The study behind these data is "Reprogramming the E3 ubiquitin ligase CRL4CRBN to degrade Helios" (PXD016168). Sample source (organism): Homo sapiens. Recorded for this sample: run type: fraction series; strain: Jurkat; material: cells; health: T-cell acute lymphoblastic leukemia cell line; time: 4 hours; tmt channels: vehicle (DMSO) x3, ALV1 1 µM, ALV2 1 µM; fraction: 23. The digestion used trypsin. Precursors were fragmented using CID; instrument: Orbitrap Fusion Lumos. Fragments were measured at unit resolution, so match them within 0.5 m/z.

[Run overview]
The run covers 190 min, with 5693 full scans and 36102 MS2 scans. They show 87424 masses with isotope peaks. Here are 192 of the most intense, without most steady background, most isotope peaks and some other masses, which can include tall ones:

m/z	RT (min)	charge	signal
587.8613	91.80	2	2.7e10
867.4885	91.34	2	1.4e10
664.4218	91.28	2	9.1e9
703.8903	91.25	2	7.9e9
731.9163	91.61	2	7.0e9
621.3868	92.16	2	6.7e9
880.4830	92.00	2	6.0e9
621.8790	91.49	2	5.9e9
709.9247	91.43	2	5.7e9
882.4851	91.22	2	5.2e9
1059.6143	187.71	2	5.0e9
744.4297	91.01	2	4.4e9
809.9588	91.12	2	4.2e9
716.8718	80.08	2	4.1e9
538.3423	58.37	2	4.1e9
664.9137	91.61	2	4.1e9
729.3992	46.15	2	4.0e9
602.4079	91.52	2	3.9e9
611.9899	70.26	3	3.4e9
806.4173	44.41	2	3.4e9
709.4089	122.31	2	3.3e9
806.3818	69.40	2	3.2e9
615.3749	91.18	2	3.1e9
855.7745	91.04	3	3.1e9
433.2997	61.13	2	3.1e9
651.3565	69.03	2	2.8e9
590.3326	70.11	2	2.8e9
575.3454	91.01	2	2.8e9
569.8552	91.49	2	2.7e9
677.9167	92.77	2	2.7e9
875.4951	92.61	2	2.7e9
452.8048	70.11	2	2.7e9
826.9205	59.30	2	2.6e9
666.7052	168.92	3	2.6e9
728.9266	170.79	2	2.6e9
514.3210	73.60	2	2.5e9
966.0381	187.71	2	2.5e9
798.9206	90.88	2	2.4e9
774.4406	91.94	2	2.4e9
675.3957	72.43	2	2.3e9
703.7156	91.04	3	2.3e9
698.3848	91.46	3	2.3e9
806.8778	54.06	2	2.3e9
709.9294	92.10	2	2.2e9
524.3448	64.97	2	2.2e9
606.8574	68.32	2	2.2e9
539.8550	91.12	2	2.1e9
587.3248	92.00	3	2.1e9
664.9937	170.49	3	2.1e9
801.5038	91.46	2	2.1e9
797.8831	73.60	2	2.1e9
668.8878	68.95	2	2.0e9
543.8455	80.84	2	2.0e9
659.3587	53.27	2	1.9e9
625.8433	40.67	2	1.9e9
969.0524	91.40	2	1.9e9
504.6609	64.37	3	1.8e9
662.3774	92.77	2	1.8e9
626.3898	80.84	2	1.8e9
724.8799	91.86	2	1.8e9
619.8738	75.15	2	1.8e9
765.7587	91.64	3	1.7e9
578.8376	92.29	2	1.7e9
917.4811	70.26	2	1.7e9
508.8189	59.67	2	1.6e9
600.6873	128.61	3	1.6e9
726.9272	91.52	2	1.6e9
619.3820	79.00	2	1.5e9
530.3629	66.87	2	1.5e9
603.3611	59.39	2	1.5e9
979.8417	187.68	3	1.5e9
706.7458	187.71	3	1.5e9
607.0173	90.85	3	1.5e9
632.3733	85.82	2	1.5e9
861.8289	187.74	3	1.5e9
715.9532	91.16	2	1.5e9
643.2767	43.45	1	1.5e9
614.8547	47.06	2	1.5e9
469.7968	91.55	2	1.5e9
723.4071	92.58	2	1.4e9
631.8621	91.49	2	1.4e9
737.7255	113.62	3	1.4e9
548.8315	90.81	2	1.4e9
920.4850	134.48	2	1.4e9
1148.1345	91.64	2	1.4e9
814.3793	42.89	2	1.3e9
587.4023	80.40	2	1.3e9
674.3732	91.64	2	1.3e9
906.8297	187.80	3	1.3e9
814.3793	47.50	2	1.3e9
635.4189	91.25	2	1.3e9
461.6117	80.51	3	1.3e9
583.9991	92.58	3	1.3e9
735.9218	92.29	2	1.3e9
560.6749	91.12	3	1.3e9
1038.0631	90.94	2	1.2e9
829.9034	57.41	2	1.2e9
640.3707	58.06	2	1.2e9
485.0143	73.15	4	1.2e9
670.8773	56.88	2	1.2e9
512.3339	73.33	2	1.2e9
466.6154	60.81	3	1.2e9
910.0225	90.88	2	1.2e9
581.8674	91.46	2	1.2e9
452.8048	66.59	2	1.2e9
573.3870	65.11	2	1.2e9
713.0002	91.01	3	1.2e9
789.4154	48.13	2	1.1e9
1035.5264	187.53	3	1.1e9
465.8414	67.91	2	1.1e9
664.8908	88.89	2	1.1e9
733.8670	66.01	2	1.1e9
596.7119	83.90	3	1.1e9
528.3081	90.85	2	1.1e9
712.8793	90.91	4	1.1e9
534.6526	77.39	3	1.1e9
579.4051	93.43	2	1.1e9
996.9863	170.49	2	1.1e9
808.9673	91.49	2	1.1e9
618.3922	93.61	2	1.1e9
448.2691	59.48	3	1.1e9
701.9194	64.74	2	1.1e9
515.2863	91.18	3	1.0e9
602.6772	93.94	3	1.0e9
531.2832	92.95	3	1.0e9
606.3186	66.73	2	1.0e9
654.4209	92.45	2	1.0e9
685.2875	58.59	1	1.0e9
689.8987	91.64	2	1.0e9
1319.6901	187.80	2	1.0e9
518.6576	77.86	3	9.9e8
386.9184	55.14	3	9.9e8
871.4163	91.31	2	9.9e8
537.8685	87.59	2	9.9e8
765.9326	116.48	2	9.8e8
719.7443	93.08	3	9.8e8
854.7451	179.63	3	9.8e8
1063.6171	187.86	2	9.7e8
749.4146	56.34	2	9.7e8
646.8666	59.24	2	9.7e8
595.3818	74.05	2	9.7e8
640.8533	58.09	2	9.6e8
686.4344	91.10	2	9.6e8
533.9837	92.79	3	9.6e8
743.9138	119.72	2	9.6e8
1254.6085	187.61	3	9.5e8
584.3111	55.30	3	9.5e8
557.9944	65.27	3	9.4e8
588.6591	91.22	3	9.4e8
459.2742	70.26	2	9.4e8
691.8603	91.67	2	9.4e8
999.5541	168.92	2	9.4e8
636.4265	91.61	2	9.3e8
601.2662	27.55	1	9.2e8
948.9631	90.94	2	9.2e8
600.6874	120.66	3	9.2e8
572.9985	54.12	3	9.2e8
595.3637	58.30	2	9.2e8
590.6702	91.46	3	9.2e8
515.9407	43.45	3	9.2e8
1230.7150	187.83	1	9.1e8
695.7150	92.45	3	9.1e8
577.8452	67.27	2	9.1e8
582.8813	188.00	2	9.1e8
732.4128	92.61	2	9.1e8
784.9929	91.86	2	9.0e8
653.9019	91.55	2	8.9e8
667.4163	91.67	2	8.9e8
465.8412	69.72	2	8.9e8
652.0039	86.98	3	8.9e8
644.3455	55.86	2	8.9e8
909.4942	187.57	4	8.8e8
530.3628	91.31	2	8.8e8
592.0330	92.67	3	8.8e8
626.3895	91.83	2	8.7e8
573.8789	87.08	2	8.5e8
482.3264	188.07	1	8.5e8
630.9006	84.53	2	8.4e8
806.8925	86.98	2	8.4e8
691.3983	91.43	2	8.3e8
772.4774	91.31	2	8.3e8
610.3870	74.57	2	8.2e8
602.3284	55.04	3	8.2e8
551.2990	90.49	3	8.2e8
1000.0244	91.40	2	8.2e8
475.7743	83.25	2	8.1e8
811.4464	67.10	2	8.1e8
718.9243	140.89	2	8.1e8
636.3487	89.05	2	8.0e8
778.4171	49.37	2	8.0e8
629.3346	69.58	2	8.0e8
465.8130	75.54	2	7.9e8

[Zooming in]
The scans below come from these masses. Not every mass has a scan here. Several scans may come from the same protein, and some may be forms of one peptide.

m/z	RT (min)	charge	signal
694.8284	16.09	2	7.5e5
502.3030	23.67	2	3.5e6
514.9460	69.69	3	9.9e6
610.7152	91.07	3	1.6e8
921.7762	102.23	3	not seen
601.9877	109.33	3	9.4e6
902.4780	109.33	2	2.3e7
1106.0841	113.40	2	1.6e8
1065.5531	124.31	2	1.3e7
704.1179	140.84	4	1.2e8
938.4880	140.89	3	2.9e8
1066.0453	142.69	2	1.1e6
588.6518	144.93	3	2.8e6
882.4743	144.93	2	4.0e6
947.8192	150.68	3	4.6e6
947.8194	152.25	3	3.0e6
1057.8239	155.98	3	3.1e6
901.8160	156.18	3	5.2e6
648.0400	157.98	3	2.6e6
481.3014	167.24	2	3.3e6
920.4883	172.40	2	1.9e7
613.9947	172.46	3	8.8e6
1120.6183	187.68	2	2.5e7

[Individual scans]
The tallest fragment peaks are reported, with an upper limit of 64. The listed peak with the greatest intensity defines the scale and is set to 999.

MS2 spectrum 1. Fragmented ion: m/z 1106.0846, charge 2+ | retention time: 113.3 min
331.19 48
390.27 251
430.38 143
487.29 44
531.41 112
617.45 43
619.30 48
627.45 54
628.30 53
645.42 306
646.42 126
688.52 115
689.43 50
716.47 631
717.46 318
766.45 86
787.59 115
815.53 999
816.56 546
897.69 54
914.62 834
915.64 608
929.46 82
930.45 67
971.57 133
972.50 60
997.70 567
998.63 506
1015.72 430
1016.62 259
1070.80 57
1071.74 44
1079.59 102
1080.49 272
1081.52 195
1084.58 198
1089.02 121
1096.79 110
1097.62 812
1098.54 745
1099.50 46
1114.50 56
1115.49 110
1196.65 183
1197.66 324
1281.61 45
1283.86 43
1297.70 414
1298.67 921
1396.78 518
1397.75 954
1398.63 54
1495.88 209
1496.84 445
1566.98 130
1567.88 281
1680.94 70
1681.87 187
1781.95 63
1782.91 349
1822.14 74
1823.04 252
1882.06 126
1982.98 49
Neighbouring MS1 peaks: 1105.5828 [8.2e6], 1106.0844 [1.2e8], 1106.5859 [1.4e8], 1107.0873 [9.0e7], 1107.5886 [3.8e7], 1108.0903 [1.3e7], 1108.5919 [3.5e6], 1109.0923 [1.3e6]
ID: (+229.16)-TVTNAVVTVPAYFNDSQR (99%)
Source protein: Heat shock cognate 71 kDa protein (HSPA8, P11142)
Fragment matches:
- 331.19: b1
- 390.27: y3
- 430.38: b2
- 487.29: y4-H2O
- 531.41: b3
- 617.45: a4
- 619.30: y5
- 627.45: b4-H2O
- 645.42: b4
- 646.42: b4 isotope
- 688.52: a5
- 716.47: b5
- 717.46: b5 isotope
- 766.45: y6
- 787.59: a6
- 815.53: b6
- 816.56: b6 isotope
- 897.69: b7-NH3
- 914.62: b7
- 915.64: b7 isotope
- 929.46: y7
- 997.70: b8-H2O
- 1015.72: b8
- 1016.62: b8 isotope
- 1079.59: y9-H2O
- 1080.49: y9-NH3
- 1081.52: y9-NH3 isotope
- 1096.79: b9-H2O
- 1196.65: y10
- 1297.70: y11
- 1396.78: y12
- 1495.88: y13
- 1566.98: y14
- 1680.94: y15
- 1781.95: y16
- 1822.14: b15

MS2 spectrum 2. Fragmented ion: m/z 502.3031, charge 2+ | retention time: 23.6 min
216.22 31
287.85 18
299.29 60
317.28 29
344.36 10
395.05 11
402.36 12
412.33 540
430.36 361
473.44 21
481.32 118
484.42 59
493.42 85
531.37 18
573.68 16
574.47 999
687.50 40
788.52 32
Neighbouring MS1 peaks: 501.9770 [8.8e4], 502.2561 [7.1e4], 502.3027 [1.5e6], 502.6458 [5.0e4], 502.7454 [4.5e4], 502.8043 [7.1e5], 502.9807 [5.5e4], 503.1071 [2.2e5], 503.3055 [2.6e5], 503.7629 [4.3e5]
ID: NTTIPTK(+229.16) (95%)
Source protein: Heat shock cognate 71 kDa protein (HSPA8, P11142) (or a close relative)
Fragment matches:
- 216.22: b2
- 299.29: b3-H2O
- 317.28: b3
- 412.33: b4-H2O
- 430.36: b4
- 493.42: parent-H2O^2
- 574.47: y3
- 687.50: y4
- 788.52: y5

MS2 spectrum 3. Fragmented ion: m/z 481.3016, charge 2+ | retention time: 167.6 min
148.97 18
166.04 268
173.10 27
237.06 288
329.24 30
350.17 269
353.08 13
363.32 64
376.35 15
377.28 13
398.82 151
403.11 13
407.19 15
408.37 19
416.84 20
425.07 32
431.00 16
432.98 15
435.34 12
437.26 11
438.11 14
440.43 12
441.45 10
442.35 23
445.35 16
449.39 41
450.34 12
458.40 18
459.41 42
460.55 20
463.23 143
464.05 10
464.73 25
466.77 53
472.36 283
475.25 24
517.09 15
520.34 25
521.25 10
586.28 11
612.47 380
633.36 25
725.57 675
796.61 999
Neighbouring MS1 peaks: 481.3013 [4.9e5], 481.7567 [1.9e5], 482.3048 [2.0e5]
ID: (+229.16)-VLGILAM(+15.99) (99%)
Source protein: Inorganic pyrophosphatase (PPA1, Q15181)
Fragment matches:
- 166.04: y1
- 237.06: y2
- 329.24: b1
- 350.17: y3
- 442.35: b2
- 463.23: y4
- 464.05: y4 isotope
- 472.36: parent-H2O^2
- 520.34: y5
- 521.25: y5 isotope
- 612.47: b4
- 633.36: y6
- 725.57: b5
- 796.61: b6

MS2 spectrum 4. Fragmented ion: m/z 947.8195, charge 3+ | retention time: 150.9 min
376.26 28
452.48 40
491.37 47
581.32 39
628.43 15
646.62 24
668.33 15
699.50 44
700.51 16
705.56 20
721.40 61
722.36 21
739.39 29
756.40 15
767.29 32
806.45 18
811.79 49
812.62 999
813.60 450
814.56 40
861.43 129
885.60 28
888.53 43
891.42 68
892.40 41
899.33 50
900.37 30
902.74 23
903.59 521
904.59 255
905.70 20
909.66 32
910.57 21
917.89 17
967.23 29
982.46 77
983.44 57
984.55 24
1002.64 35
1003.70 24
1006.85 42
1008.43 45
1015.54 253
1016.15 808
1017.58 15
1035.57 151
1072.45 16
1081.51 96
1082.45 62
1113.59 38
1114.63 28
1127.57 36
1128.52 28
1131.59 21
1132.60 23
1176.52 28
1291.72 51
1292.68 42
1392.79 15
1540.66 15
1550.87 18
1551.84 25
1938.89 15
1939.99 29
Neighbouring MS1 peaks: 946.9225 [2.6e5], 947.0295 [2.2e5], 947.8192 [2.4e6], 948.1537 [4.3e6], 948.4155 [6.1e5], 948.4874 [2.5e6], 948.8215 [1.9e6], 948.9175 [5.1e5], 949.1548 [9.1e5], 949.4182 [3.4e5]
ID: (+229.16)-AIVDALPPPC(+57.02)ESAC(+57.02)T(+27.99)VPTDVDK(+229.16) (90%)
Source protein: Inorganic pyrophosphatase (PPA1, Q15181)
Fragment matches:
- 376.26: y1
- 452.48: y6^2
- 491.37: y2
- 628.43: b4
- 646.62: y9^2
- 699.50: b5
- 700.51: b5 isotope
- 705.56: y4
- 806.45: y5
- 812.62: b6
- 813.60: b6 isotope
- 885.60: y6-H2O
- 903.59: y6
- 904.59: y6 isotope
- 909.66: b7
- 910.57: b7 isotope
- 967.23: y15^2
- 1002.64: y7
- 1003.70: y7 isotope
- 1015.54: y16^2
- 1113.59: y8-H2O
- 1131.59: y8
- 1291.72: y9
- 1292.68: y9 isotope
- 1392.79: b11
- 1550.87: b13

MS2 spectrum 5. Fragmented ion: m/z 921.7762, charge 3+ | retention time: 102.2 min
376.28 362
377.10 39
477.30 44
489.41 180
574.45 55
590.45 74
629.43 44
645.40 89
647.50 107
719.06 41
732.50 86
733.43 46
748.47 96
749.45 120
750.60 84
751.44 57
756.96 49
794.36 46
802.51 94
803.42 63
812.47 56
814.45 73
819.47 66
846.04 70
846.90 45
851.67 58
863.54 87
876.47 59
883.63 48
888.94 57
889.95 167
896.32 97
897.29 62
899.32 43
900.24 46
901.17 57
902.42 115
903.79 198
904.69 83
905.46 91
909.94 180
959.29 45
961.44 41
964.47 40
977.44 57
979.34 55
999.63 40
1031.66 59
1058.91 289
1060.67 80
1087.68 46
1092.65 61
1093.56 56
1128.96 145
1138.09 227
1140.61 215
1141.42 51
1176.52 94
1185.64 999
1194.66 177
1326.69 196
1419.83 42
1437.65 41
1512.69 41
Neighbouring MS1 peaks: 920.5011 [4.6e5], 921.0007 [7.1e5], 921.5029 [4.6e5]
ID: (+229.16)-ASWASSTGYWGEDSEGDTGTIK(+229.16) (99%)
Source protein: Rap guanine nucleotide exchange factor 2 (RAPGEF2, Q9Y4G8)
Fragment matches:
- 376.28: y1
- 377.10: y1 isotope
- 489.41: y2
- 574.45: b3
- 590.45: y3
- 629.43: y4-H2O
- 645.40: b4
- 647.50: y4
- 732.50: b5
- 733.43: b5 isotope
- 748.47: y5
- 756.96: b12^2
- 812.47: y13^2
- 814.45: b13^2
- 819.47: b6
- 863.54: y6
- 902.42: b7-H2O or y7-H2O
- 977.44: b8
- 999.63: b17-H2O^2
- 1031.66: y8-H2O
- 1058.91: b18^2
- 1087.68: b19^2
- 1128.96: b20-H2O^2
- 1138.09: b20^2
- 1140.61: b9
- 1141.42: b9 isotope
- 1185.64: b21-H2O^2
- 1194.66: b21^2
- 1326.69: b10
- 1437.65: y12
- 1512.69: b12

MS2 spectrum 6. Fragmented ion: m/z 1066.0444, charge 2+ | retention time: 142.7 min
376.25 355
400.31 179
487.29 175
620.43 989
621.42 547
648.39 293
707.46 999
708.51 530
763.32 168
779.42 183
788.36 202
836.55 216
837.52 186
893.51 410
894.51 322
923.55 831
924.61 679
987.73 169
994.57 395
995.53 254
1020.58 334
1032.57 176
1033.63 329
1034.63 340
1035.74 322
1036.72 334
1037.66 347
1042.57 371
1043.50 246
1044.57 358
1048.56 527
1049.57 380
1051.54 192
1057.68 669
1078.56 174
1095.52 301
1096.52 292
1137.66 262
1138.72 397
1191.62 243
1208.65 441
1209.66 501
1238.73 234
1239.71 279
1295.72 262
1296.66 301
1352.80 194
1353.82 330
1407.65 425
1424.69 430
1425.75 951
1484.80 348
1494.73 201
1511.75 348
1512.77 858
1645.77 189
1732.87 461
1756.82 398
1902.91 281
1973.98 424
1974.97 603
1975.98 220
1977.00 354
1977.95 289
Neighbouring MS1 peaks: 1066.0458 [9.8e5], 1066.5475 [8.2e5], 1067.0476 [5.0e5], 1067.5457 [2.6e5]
ID: (+229.16)-GISC(+57.02)MN(+0.98)TTLSESPFK(+229.16) (80%)
Source protein: Inorganic pyrophosphatase (PPA1, Q15181), if the peptide is right
Fragment matches:
- 376.25: y1
- 400.31: b2
- 487.29: b3
- 620.43: y3
- 707.46: y4
- 708.51: y4 isotope
- 836.55: y5
- 893.51: b6
- 923.55: y6
- 994.57: b7
- 995.53: b7 isotope
- 1036.72: y7
- 1078.56: b8-NH3
- 1095.52: b8
- 1137.66: y8
- 1191.62: b9-NH3
- 1208.65: b9
- 1238.73: y9
- 1295.72: b10
- 1353.82: y10
- 1407.65: b11-NH3
- 1424.69: b11
- 1484.80: y11
- 1494.73: b12-NH3
- 1511.75: b12

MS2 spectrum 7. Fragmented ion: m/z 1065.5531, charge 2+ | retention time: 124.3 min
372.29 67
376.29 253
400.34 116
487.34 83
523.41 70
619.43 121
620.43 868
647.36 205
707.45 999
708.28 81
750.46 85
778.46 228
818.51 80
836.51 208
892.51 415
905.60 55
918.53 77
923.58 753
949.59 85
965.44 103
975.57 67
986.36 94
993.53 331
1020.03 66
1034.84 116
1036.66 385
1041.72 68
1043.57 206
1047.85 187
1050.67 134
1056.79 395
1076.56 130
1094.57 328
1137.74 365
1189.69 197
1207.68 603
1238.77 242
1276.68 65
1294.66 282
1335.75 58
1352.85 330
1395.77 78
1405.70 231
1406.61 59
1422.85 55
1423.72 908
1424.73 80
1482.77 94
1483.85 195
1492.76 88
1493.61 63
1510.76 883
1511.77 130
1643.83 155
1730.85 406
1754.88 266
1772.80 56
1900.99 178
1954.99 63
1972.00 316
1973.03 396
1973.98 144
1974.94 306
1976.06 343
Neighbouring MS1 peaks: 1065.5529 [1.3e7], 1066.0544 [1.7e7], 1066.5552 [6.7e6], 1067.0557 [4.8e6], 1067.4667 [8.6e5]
ID: (+229.16)-GISC(+57.02)MNTTLSESPFK(+229.16) (99%)
Source protein: Inorganic pyrophosphatase (PPA1, Q15181)
Fragment matches:
- 372.29: a2
- 376.29: y1
- 400.34: b2
- 487.34: b3
- 523.41: y2
- 619.43: a4
- 620.43: y3
- 647.36: b4
- 707.45: y4
- 708.28: y4 isotope
- 750.46: a5
- 778.46: b5
- 818.51: y5-H2O
- 836.51: y5
- 892.51: b6
- 905.60: y6-H2O
- 923.58: y6
- 975.57: b7-H2O
- 993.53: b7
- 1036.66: y7
- 1056.79: parent-H2O^2
- 1076.56: b8-H2O
- 1094.57: b8
- 1137.74: y8
- 1189.69: b9-H2O
- 1207.68: b9
- 1238.77: y9
- 1276.68: b10-H2O
- 1294.66: b10
- 1335.75: y10-NH3
- 1352.85: y10
- 1395.77: a11
- 1405.70: b11-H2O
- 1423.72: b11
- 1424.73: b11 isotope
- 1482.77: a12
- 1483.85: y11
- 1492.76: b12-H2O
- 1493.61: b12-H2O isotope
- 1510.76: b12
- 1511.77: b12 isotope
- 1643.83: y12
- 1730.85: y13
- 1754.88: b14

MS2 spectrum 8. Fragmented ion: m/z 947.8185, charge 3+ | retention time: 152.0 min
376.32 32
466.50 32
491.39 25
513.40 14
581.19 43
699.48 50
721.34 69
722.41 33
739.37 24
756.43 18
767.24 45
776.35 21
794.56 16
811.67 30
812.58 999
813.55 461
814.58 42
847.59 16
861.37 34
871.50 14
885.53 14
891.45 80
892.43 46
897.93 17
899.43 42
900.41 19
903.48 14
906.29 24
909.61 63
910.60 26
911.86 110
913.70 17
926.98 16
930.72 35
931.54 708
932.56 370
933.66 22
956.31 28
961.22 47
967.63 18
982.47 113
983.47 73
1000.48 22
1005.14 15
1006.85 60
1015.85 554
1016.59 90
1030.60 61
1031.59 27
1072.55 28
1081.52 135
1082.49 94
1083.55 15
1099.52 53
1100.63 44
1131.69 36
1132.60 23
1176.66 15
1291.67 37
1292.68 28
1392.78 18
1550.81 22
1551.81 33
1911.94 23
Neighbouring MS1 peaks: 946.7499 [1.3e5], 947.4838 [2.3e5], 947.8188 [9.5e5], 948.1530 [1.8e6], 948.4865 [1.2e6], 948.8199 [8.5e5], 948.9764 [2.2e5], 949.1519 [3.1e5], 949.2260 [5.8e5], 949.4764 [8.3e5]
The same precursor as scan 4. A modification may sit on another residue here, which would move the fragments between the two sites. Shared peaks include that scan's b7, b11, b13, y1, y2, y8, y9 and y16^2.
ID: (+229.16)-AIVDALPPPC(+57.02)ESAC(+57.02)TVPT(+27.99)DVDK(+229.16) (85%)
Source protein: Inorganic pyrophosphatase (PPA1, Q15181)
Fragment matches:
- 376.32: y1
- 466.50: y6^2
- 491.39: y2
- 513.40: b3
- 699.48: b5
- 812.58: b6
- 813.55: b6 isotope
- 909.61: b7
- 910.60: b7 isotope
- 931.54: y6
- 932.56: y6 isotope
- 956.31: b16^2
- 1015.85: y16^2
- 1030.60: y7
- 1031.59: y7 isotope
- 1131.69: y8
- 1132.60: y8 isotope
- 1291.67: y9
- 1292.68: y9 isotope
- 1392.78: b11
- 1550.81: b13

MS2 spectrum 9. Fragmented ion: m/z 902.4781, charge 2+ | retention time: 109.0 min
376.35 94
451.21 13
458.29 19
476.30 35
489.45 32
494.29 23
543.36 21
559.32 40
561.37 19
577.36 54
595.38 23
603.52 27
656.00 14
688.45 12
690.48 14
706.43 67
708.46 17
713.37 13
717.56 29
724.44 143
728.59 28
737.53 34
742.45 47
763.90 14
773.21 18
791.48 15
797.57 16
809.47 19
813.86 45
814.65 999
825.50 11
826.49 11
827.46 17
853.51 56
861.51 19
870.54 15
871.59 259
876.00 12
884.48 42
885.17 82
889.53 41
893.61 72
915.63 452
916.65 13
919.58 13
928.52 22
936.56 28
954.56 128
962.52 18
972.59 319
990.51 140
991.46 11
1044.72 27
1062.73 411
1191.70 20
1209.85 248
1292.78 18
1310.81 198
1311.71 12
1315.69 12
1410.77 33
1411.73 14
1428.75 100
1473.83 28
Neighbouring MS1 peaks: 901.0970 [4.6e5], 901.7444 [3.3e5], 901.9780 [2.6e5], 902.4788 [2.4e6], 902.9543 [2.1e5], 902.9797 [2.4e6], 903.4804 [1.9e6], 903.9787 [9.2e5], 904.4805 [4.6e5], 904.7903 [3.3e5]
ID: TGTAYTFFTPNNIK(+229.16) (99%)
Source protein: Probable ATP-dependent RNA helicase DDX5 (DDX5, P17844)
Fragment matches:
- 376.35: y1
- 476.30: b5-H2O
- 489.45: y2
- 494.29: b5
- 577.36: b6-H2O
- 595.38: b6
- 603.52: y3
- 717.56: y4
- 724.44: b7-H2O
- 728.59: y10-H2O^2
- 737.53: y10^2
- 742.45: b7
- 814.65: y5
- 871.59: b8-H2O
- 889.53: b8
- 893.61: parent-H2O^2
- 915.63: y6
- 916.65: y6 isotope
- 972.59: b9-H2O
- 990.51: b9
- 991.46: b9 isotope
- 1044.72: y7-H2O
- 1062.73: y7
- 1191.70: y8-H2O
- 1209.85: y8
- 1310.81: y9
- 1311.71: y9 isotope
- 1315.69: b12
- 1410.77: b13-H2O
- 1428.75: b13
- 1473.83: y10

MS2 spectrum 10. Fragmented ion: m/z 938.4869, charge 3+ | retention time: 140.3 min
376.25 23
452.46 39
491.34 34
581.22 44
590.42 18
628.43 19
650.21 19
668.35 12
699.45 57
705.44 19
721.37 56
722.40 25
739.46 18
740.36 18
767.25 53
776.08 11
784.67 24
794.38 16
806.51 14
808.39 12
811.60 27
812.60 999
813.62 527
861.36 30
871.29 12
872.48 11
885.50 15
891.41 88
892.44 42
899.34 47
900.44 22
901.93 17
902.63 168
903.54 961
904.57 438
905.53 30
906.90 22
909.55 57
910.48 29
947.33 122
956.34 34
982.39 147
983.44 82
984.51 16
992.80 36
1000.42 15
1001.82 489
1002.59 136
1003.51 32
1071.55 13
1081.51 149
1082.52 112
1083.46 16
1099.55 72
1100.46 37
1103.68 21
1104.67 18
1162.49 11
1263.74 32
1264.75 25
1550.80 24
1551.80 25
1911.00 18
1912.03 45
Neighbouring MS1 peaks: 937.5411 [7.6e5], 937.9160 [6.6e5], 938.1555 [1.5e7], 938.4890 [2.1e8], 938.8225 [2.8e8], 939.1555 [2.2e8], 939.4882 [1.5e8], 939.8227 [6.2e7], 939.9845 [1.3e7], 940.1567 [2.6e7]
Compared with scan 8, this peptide measures about 27.99 Da lighter. Recurring here: scan 8's b5, b6, b7, y1 and y2. Shifted by that mass, divided by the ion's charge: that scan's y6 to 903.54, y6^2 to 452.46, y7 to 1002.59, y16^2 to 1001.82.
ID: (+229.16)-AIVDALPPPC(+57.02)ESAC(+57.02)TVPTDVDK(+229.16) (99%)
Source protein: Inorganic pyrophosphatase (PPA1, Q15181)
Fragment matches:
- 376.25: y1
- 452.46: y6^2
- 491.34: y2
- 590.42: y3
- 628.43: b4
- 699.45: b5
- 705.44: y4
- 806.51: y5
- 812.60: b6
- 813.62: b6 isotope
- 903.54: y6
- 909.55: b7
- 910.48: b7 isotope
- 947.33: b16-H2O^2
- 1001.82: y16^2
- 1002.59: y7
- 1003.51: y7 isotope
- 1911.00: b16

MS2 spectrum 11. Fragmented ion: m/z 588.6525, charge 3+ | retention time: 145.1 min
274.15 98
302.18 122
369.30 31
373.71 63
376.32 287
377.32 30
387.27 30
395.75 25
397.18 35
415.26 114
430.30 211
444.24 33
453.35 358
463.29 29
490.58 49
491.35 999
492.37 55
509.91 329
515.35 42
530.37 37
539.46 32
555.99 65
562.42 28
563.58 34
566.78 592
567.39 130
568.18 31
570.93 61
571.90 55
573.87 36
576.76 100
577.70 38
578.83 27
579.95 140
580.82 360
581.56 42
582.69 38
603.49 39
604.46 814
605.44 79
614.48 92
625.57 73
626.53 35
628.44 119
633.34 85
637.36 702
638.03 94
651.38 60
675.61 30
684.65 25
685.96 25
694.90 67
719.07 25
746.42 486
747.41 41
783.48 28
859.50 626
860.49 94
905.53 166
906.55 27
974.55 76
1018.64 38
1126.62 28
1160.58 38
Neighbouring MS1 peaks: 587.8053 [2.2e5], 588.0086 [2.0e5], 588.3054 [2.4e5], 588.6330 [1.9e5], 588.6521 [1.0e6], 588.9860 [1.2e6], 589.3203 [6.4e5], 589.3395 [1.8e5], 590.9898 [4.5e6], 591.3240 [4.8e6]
ID: (+229.16)-C(+57.02)NEIIN(+0.98)WLDK(+229.16) (99%)
Source protein: Heat shock cognate 71 kDa protein (HSPA8, P11142)
Fragment matches:
- 376.32: y1
- 377.32: y1 isotope
- 395.75: y4^2
- 430.30: b5^2
- 453.35: y5^2
- 491.35: y2
- 492.37: y2 isotope
- 509.91: y6^2
- 566.78: y7^2
- 580.82: b7^2
- 604.46: y3
- 605.44: y3 isotope
- 628.44: b8-H2O^2
- 633.34: b3
- 637.36: b8^2
- 694.90: b9^2
- 746.42: b4
- 747.41: b4 isotope
- 859.50: b5
- 860.49: b5 isotope
- 905.53: y5
- 906.55: y5 isotope
- 974.55: b6
- 1018.64: y6
- 1160.58: b7

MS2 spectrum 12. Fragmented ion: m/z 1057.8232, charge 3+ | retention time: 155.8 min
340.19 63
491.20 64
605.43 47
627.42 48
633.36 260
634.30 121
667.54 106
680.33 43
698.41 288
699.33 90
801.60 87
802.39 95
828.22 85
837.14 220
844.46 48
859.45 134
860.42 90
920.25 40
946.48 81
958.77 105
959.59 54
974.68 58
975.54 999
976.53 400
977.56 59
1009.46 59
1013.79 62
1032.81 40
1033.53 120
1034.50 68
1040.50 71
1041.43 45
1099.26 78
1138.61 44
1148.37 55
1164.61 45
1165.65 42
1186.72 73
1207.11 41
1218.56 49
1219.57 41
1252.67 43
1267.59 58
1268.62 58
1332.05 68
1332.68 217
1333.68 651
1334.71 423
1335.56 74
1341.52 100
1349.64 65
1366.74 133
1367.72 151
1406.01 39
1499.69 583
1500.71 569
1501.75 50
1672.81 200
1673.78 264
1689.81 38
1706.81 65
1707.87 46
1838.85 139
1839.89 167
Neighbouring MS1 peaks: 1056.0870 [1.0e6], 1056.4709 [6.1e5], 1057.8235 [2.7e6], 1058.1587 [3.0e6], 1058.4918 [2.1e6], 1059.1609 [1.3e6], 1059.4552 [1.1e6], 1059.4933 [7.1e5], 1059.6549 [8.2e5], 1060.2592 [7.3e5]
ID: (+229.16)-SAGGMPGGMPGGFPGGGAPPSGGASSGPTIEEVD (90%)
Source protein: Heat shock cognate 71 kDa protein (HSPA8, P11142)
Fragment matches:
- 491.20: y4
- 605.43: a5
- 633.36: b5
- 634.30: b5 isotope
- 667.54: b13^2
- 801.60: b17^2
- 802.39: y7
- 828.22: b18-H2O^2
- 837.14: b18^2
- 844.46: b8
- 859.45: y8
- 860.42: y8 isotope
- 946.48: y9
- 975.54: b9
- 976.53: b9 isotope
- 1033.53: y10
- 1186.72: b12
- 1218.56: y13
- 1219.57: y13 isotope
- 1333.68: b13
- 1334.71: b13 isotope
- 1341.52: b30^2
- 1499.69: y16
- 1500.71: y16 isotope
- 1672.81: b18
- 1838.85: y21
- 1839.89: y21 isotope

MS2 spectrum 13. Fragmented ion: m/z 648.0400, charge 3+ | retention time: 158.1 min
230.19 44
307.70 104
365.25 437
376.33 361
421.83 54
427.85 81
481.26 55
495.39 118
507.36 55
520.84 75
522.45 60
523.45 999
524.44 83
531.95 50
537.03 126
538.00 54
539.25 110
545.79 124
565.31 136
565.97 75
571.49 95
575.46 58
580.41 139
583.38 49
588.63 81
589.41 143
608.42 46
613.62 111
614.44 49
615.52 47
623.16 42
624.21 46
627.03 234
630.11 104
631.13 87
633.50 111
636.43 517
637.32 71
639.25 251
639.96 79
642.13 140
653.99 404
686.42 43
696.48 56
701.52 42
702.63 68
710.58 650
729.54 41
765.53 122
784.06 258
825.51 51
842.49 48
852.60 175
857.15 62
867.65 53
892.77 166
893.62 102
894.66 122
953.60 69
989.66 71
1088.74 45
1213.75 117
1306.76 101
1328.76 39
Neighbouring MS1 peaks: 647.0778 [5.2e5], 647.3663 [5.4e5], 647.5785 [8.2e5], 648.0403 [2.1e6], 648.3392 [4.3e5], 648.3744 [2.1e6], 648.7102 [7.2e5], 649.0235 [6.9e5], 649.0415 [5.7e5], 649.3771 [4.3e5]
ID: (+229.16)-IRDDLFTSEIFK(+229.16) (99%)
Source protein: tRNA (uracil-5-)-methyltransferase homolog A (TRMT2A, Q8IZ69)
Fragment matches:
- 307.70: b3^2
- 365.25: b4^2
- 376.33: y1
- 421.83: b5^2
- 495.39: b6^2
- 523.45: y2
- 524.44: y2 isotope
- 537.03: b7-H2O^2
- 545.79: b7^2
- 580.41: b8-H2O^2
- 589.41: b8^2
- 614.44: b3
- 636.43: y3
- 637.32: y3 isotope
- 642.13: parent-H2O^3
- 653.99: b9^2
- 710.58: b10^2
- 729.54: b4
- 765.53: y4
- 784.06: b11^2
- 825.51: b5-NH3
- 842.49: b5
- 852.60: y5
- 953.60: y6
- 989.66: b6
- 1213.75: y8
- 1306.76: b9
- 1328.76: y9

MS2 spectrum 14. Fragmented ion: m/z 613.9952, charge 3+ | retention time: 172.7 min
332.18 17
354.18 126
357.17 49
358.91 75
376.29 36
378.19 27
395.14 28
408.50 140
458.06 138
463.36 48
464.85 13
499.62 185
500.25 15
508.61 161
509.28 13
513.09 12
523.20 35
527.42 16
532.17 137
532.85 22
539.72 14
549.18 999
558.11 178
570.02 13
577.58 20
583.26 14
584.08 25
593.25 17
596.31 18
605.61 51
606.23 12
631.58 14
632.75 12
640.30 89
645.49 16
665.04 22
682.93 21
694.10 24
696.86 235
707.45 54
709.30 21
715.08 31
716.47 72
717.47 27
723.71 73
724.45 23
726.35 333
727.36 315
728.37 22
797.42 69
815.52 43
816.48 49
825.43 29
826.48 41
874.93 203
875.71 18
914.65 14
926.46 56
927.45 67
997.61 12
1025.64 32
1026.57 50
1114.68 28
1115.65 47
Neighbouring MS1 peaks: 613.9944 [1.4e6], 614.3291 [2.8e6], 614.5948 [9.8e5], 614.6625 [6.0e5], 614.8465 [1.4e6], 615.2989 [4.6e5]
Compared with scan 1, the neutral mass is about 371.19 Da lighter. Shared peaks include scan 1's b5 and b6. Moved by the same mass: scan 1's y6 to 395.14 (y3 here), y10 to 825.43 (y7 here), y11 to 926.46 (y8 here), y12 to 1025.64 (y9 here).
ID: (+229.16)-TVTNAVVTVPAYFND (99%)
Source protein: Heat shock cognate 71 kDa protein (HSPA8, P11142)
Fragment matches:
- 378.19: y3-NH3
- 395.14: y3
- 408.50: b6^2
- 458.06: b7^2
- 499.62: b8-H2O^2
- 508.61: b8^2
- 549.18: b9-H2O^2
- 558.11: y4 or b9^2
- 696.86: y13-H2O^2
- 709.30: y6-NH3
- 716.47: b5
- 717.47: b5 isotope
- 726.35: y6
- 815.52: b6
- 825.43: y7
- 926.46: y8
- 1025.64: y9
- 1114.68: b9

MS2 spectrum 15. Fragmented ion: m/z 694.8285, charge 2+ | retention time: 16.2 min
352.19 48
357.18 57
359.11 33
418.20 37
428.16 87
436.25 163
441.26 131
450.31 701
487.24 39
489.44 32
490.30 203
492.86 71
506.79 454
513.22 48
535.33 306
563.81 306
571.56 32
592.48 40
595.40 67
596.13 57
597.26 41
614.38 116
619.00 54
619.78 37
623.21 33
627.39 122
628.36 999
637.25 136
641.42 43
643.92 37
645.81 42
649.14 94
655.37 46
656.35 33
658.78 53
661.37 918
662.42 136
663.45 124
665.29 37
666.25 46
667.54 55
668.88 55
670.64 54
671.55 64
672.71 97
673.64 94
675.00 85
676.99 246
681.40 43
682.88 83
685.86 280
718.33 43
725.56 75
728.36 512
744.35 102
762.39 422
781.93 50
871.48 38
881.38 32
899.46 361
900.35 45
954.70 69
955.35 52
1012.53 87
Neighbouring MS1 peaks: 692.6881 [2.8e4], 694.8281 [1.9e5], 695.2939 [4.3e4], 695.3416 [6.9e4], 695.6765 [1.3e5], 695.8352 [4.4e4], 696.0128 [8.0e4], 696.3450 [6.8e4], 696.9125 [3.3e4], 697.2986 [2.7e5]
ID: (+229.16)-STAGDTHLGGED (99%)
Source protein: Heat shock cognate 71 kDa protein (HSPA8, P11142) (or a close relative)
Fragment matches:
- 359.11: y4-H2O
- 418.20: b2
- 450.31: b7^2
- 489.44: b3
- 490.30: y5
- 506.79: b8^2
- 535.33: b9^2
- 563.81: b10^2
- 627.39: y6
- 628.36: b11^2
- 661.37: b5
- 662.42: b5 isotope
- 685.86: parent-H2O^2
- 728.36: y7
- 744.35: b6-H2O
- 762.39: b6
- 871.48: a7
- 881.38: b7-H2O
- 899.46: b7
- 1012.53: b8

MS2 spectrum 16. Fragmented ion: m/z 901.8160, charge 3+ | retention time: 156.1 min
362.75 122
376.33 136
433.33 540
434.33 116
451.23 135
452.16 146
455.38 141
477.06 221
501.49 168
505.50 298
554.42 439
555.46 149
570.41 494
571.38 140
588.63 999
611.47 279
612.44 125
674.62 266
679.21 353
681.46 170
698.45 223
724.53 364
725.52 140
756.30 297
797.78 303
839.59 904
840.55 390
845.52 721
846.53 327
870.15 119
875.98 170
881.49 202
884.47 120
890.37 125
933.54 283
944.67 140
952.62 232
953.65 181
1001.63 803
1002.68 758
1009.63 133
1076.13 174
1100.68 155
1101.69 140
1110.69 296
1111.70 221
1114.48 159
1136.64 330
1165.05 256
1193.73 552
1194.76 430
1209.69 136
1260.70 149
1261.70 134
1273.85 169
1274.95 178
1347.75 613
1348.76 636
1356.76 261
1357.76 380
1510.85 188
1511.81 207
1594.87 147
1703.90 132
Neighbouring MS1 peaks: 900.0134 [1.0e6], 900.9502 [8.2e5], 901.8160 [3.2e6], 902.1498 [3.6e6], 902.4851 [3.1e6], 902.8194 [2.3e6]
ID: (+229.16)-GPAVGIDLGTT(-18.01)YSC(+57.02)VGVFQHGK(+229.16) (80%); alternatively (+229.16)-GPAVGIDLGT(-18.01)TYSC(+57.02)VGVFQHGK(+229.16) (10%)
Source protein: Heat shock cognate 71 kDa protein (HSPA8, P11142)
Fragment matches, assuming the first:
- 362.75: b6^2
- 376.33: y1
- 433.33: y2
- 434.33: y2 isotope
- 455.38: b3
- 477.06: b8^2
- 501.49: y7^2
- 505.50: b9^2
- 554.42: b4
- 555.46: b4 isotope
- 570.41: y3
- 571.38: y3 isotope
- 588.63: b11-H2O^2
- 611.47: b5
- 612.44: b5 isotope
- 674.62: y10^2
- 679.21: b12^2
- 681.46: y4-NH3
- 698.45: y4
- 724.53: b6
- 725.52: b6 isotope
- 756.30: y11^2
- 797.78: y12^2
- 839.59: b7
- 840.55: b7 isotope
- 845.52: y5
- 846.53: y5 isotope
- 944.67: y6
- 952.62: b8
- 953.65: b8 isotope
- 1001.63: y7
- 1009.63: b9
- 1100.68: y8
- 1110.69: b10
- 1111.70: b10 isotope
- 1165.05: b21^2
- 1193.73: b11
- 1194.76: b11 isotope
- 1260.70: y9
- 1261.70: y9 isotope
- 1347.75: y10
- 1348.76: y10 isotope
- 1356.76: b12
- 1510.85: y11
- 1511.81: y11 isotope

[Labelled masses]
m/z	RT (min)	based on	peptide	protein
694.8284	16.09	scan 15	(+229.16)-STAGDTHLGGED	HSPA8 (or a close relative)
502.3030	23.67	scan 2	NTTIPTK(+229.16)	HSPA8 (or a close relative)
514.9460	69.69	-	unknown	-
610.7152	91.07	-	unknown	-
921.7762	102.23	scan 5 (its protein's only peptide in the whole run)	(+229.16)-ASWASSTGYWGEDSEGDTGTIK(+229.16)	RAPGEF2 (rests on one peptide)
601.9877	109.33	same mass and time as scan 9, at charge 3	TGTAYTFFTPNNIK(+229.16)	DDX5
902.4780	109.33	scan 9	TGTAYTFFTPNNIK(+229.16)	DDX5
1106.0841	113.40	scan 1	(+229.16)-TVTNAVVTVPAYFNDSQR	HSPA8
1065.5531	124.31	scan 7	(+229.16)-GISC(+57.02)MNTTLSESPFK(+229.16)	PPA1
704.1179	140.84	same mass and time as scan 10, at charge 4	(+229.16)-AIVDALPPPC(+57.02)ESAC(+57.02)TVPTDVDK(+229.16)	PPA1
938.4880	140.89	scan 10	(+229.16)-AIVDALPPPC(+57.02)ESAC(+57.02)TVPTDVDK(+229.16)	PPA1
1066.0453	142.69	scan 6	(+229.16)-GISC(+57.02)MN(+0.98)TTLSESPFK(+229.16) (uncertain)	PPA1, if the peptide is right
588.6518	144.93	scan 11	(+229.16)-C(+57.02)NEIIN(+0.98)WLDK(+229.16)	HSPA8
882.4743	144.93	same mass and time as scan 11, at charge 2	(+229.16)-C(+57.02)NEIIN(+0.98)WLDK(+229.16)	HSPA8
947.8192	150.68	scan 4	(+229.16)-AIVDALPPPC(+57.02)ESAC(+57.02)T(+27.99)VPTDVDK(+229.16)	PPA1
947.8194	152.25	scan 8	(+229.16)-AIVDALPPPC(+57.02)ESAC(+57.02)TVPT(+27.99)DVDK(+229.16)	PPA1
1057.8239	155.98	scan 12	(+229.16)-SAGGMPGGMPGGFPGGGAPPSGGASSGPTIEEVD	HSPA8
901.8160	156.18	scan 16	(+229.16)-GPAVGIDLGTT(-18.01)YSC(+57.02)VGVFQHGK(+229.16) (site uncertain)	HSPA8
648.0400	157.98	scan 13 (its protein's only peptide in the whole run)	(+229.16)-IRDDLFTSEIFK(+229.16)	TRMT2A (rests on one peptide)
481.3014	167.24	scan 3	(+229.16)-VLGILAM(+15.99)	PPA1
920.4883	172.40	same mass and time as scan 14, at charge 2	(+229.16)-TVTNAVVTVPAYFND	HSPA8
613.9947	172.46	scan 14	(+229.16)-TVTNAVVTVPAYFND	HSPA8
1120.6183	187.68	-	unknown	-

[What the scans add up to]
- Scans 1, 2, 11, 12, 14, 15 and 16: 7 peptides of Heat shock cognate 71 kDa protein (HSPA8, P11142). These scans cover residues 4-25, 138-155, 221-232, 417-423, 574-583 and 613-646 of its 646 residues. 2 of the peptides could also come from a close relative.
- Scans 3, 4, 7, 8 and 10: 3 peptides of Inorganic pyrophosphatase (PPA1, Q15181). These scans cover residues 140-146, 239-253 and 261-282 of its 289 residues. Scan 6 may belong here too.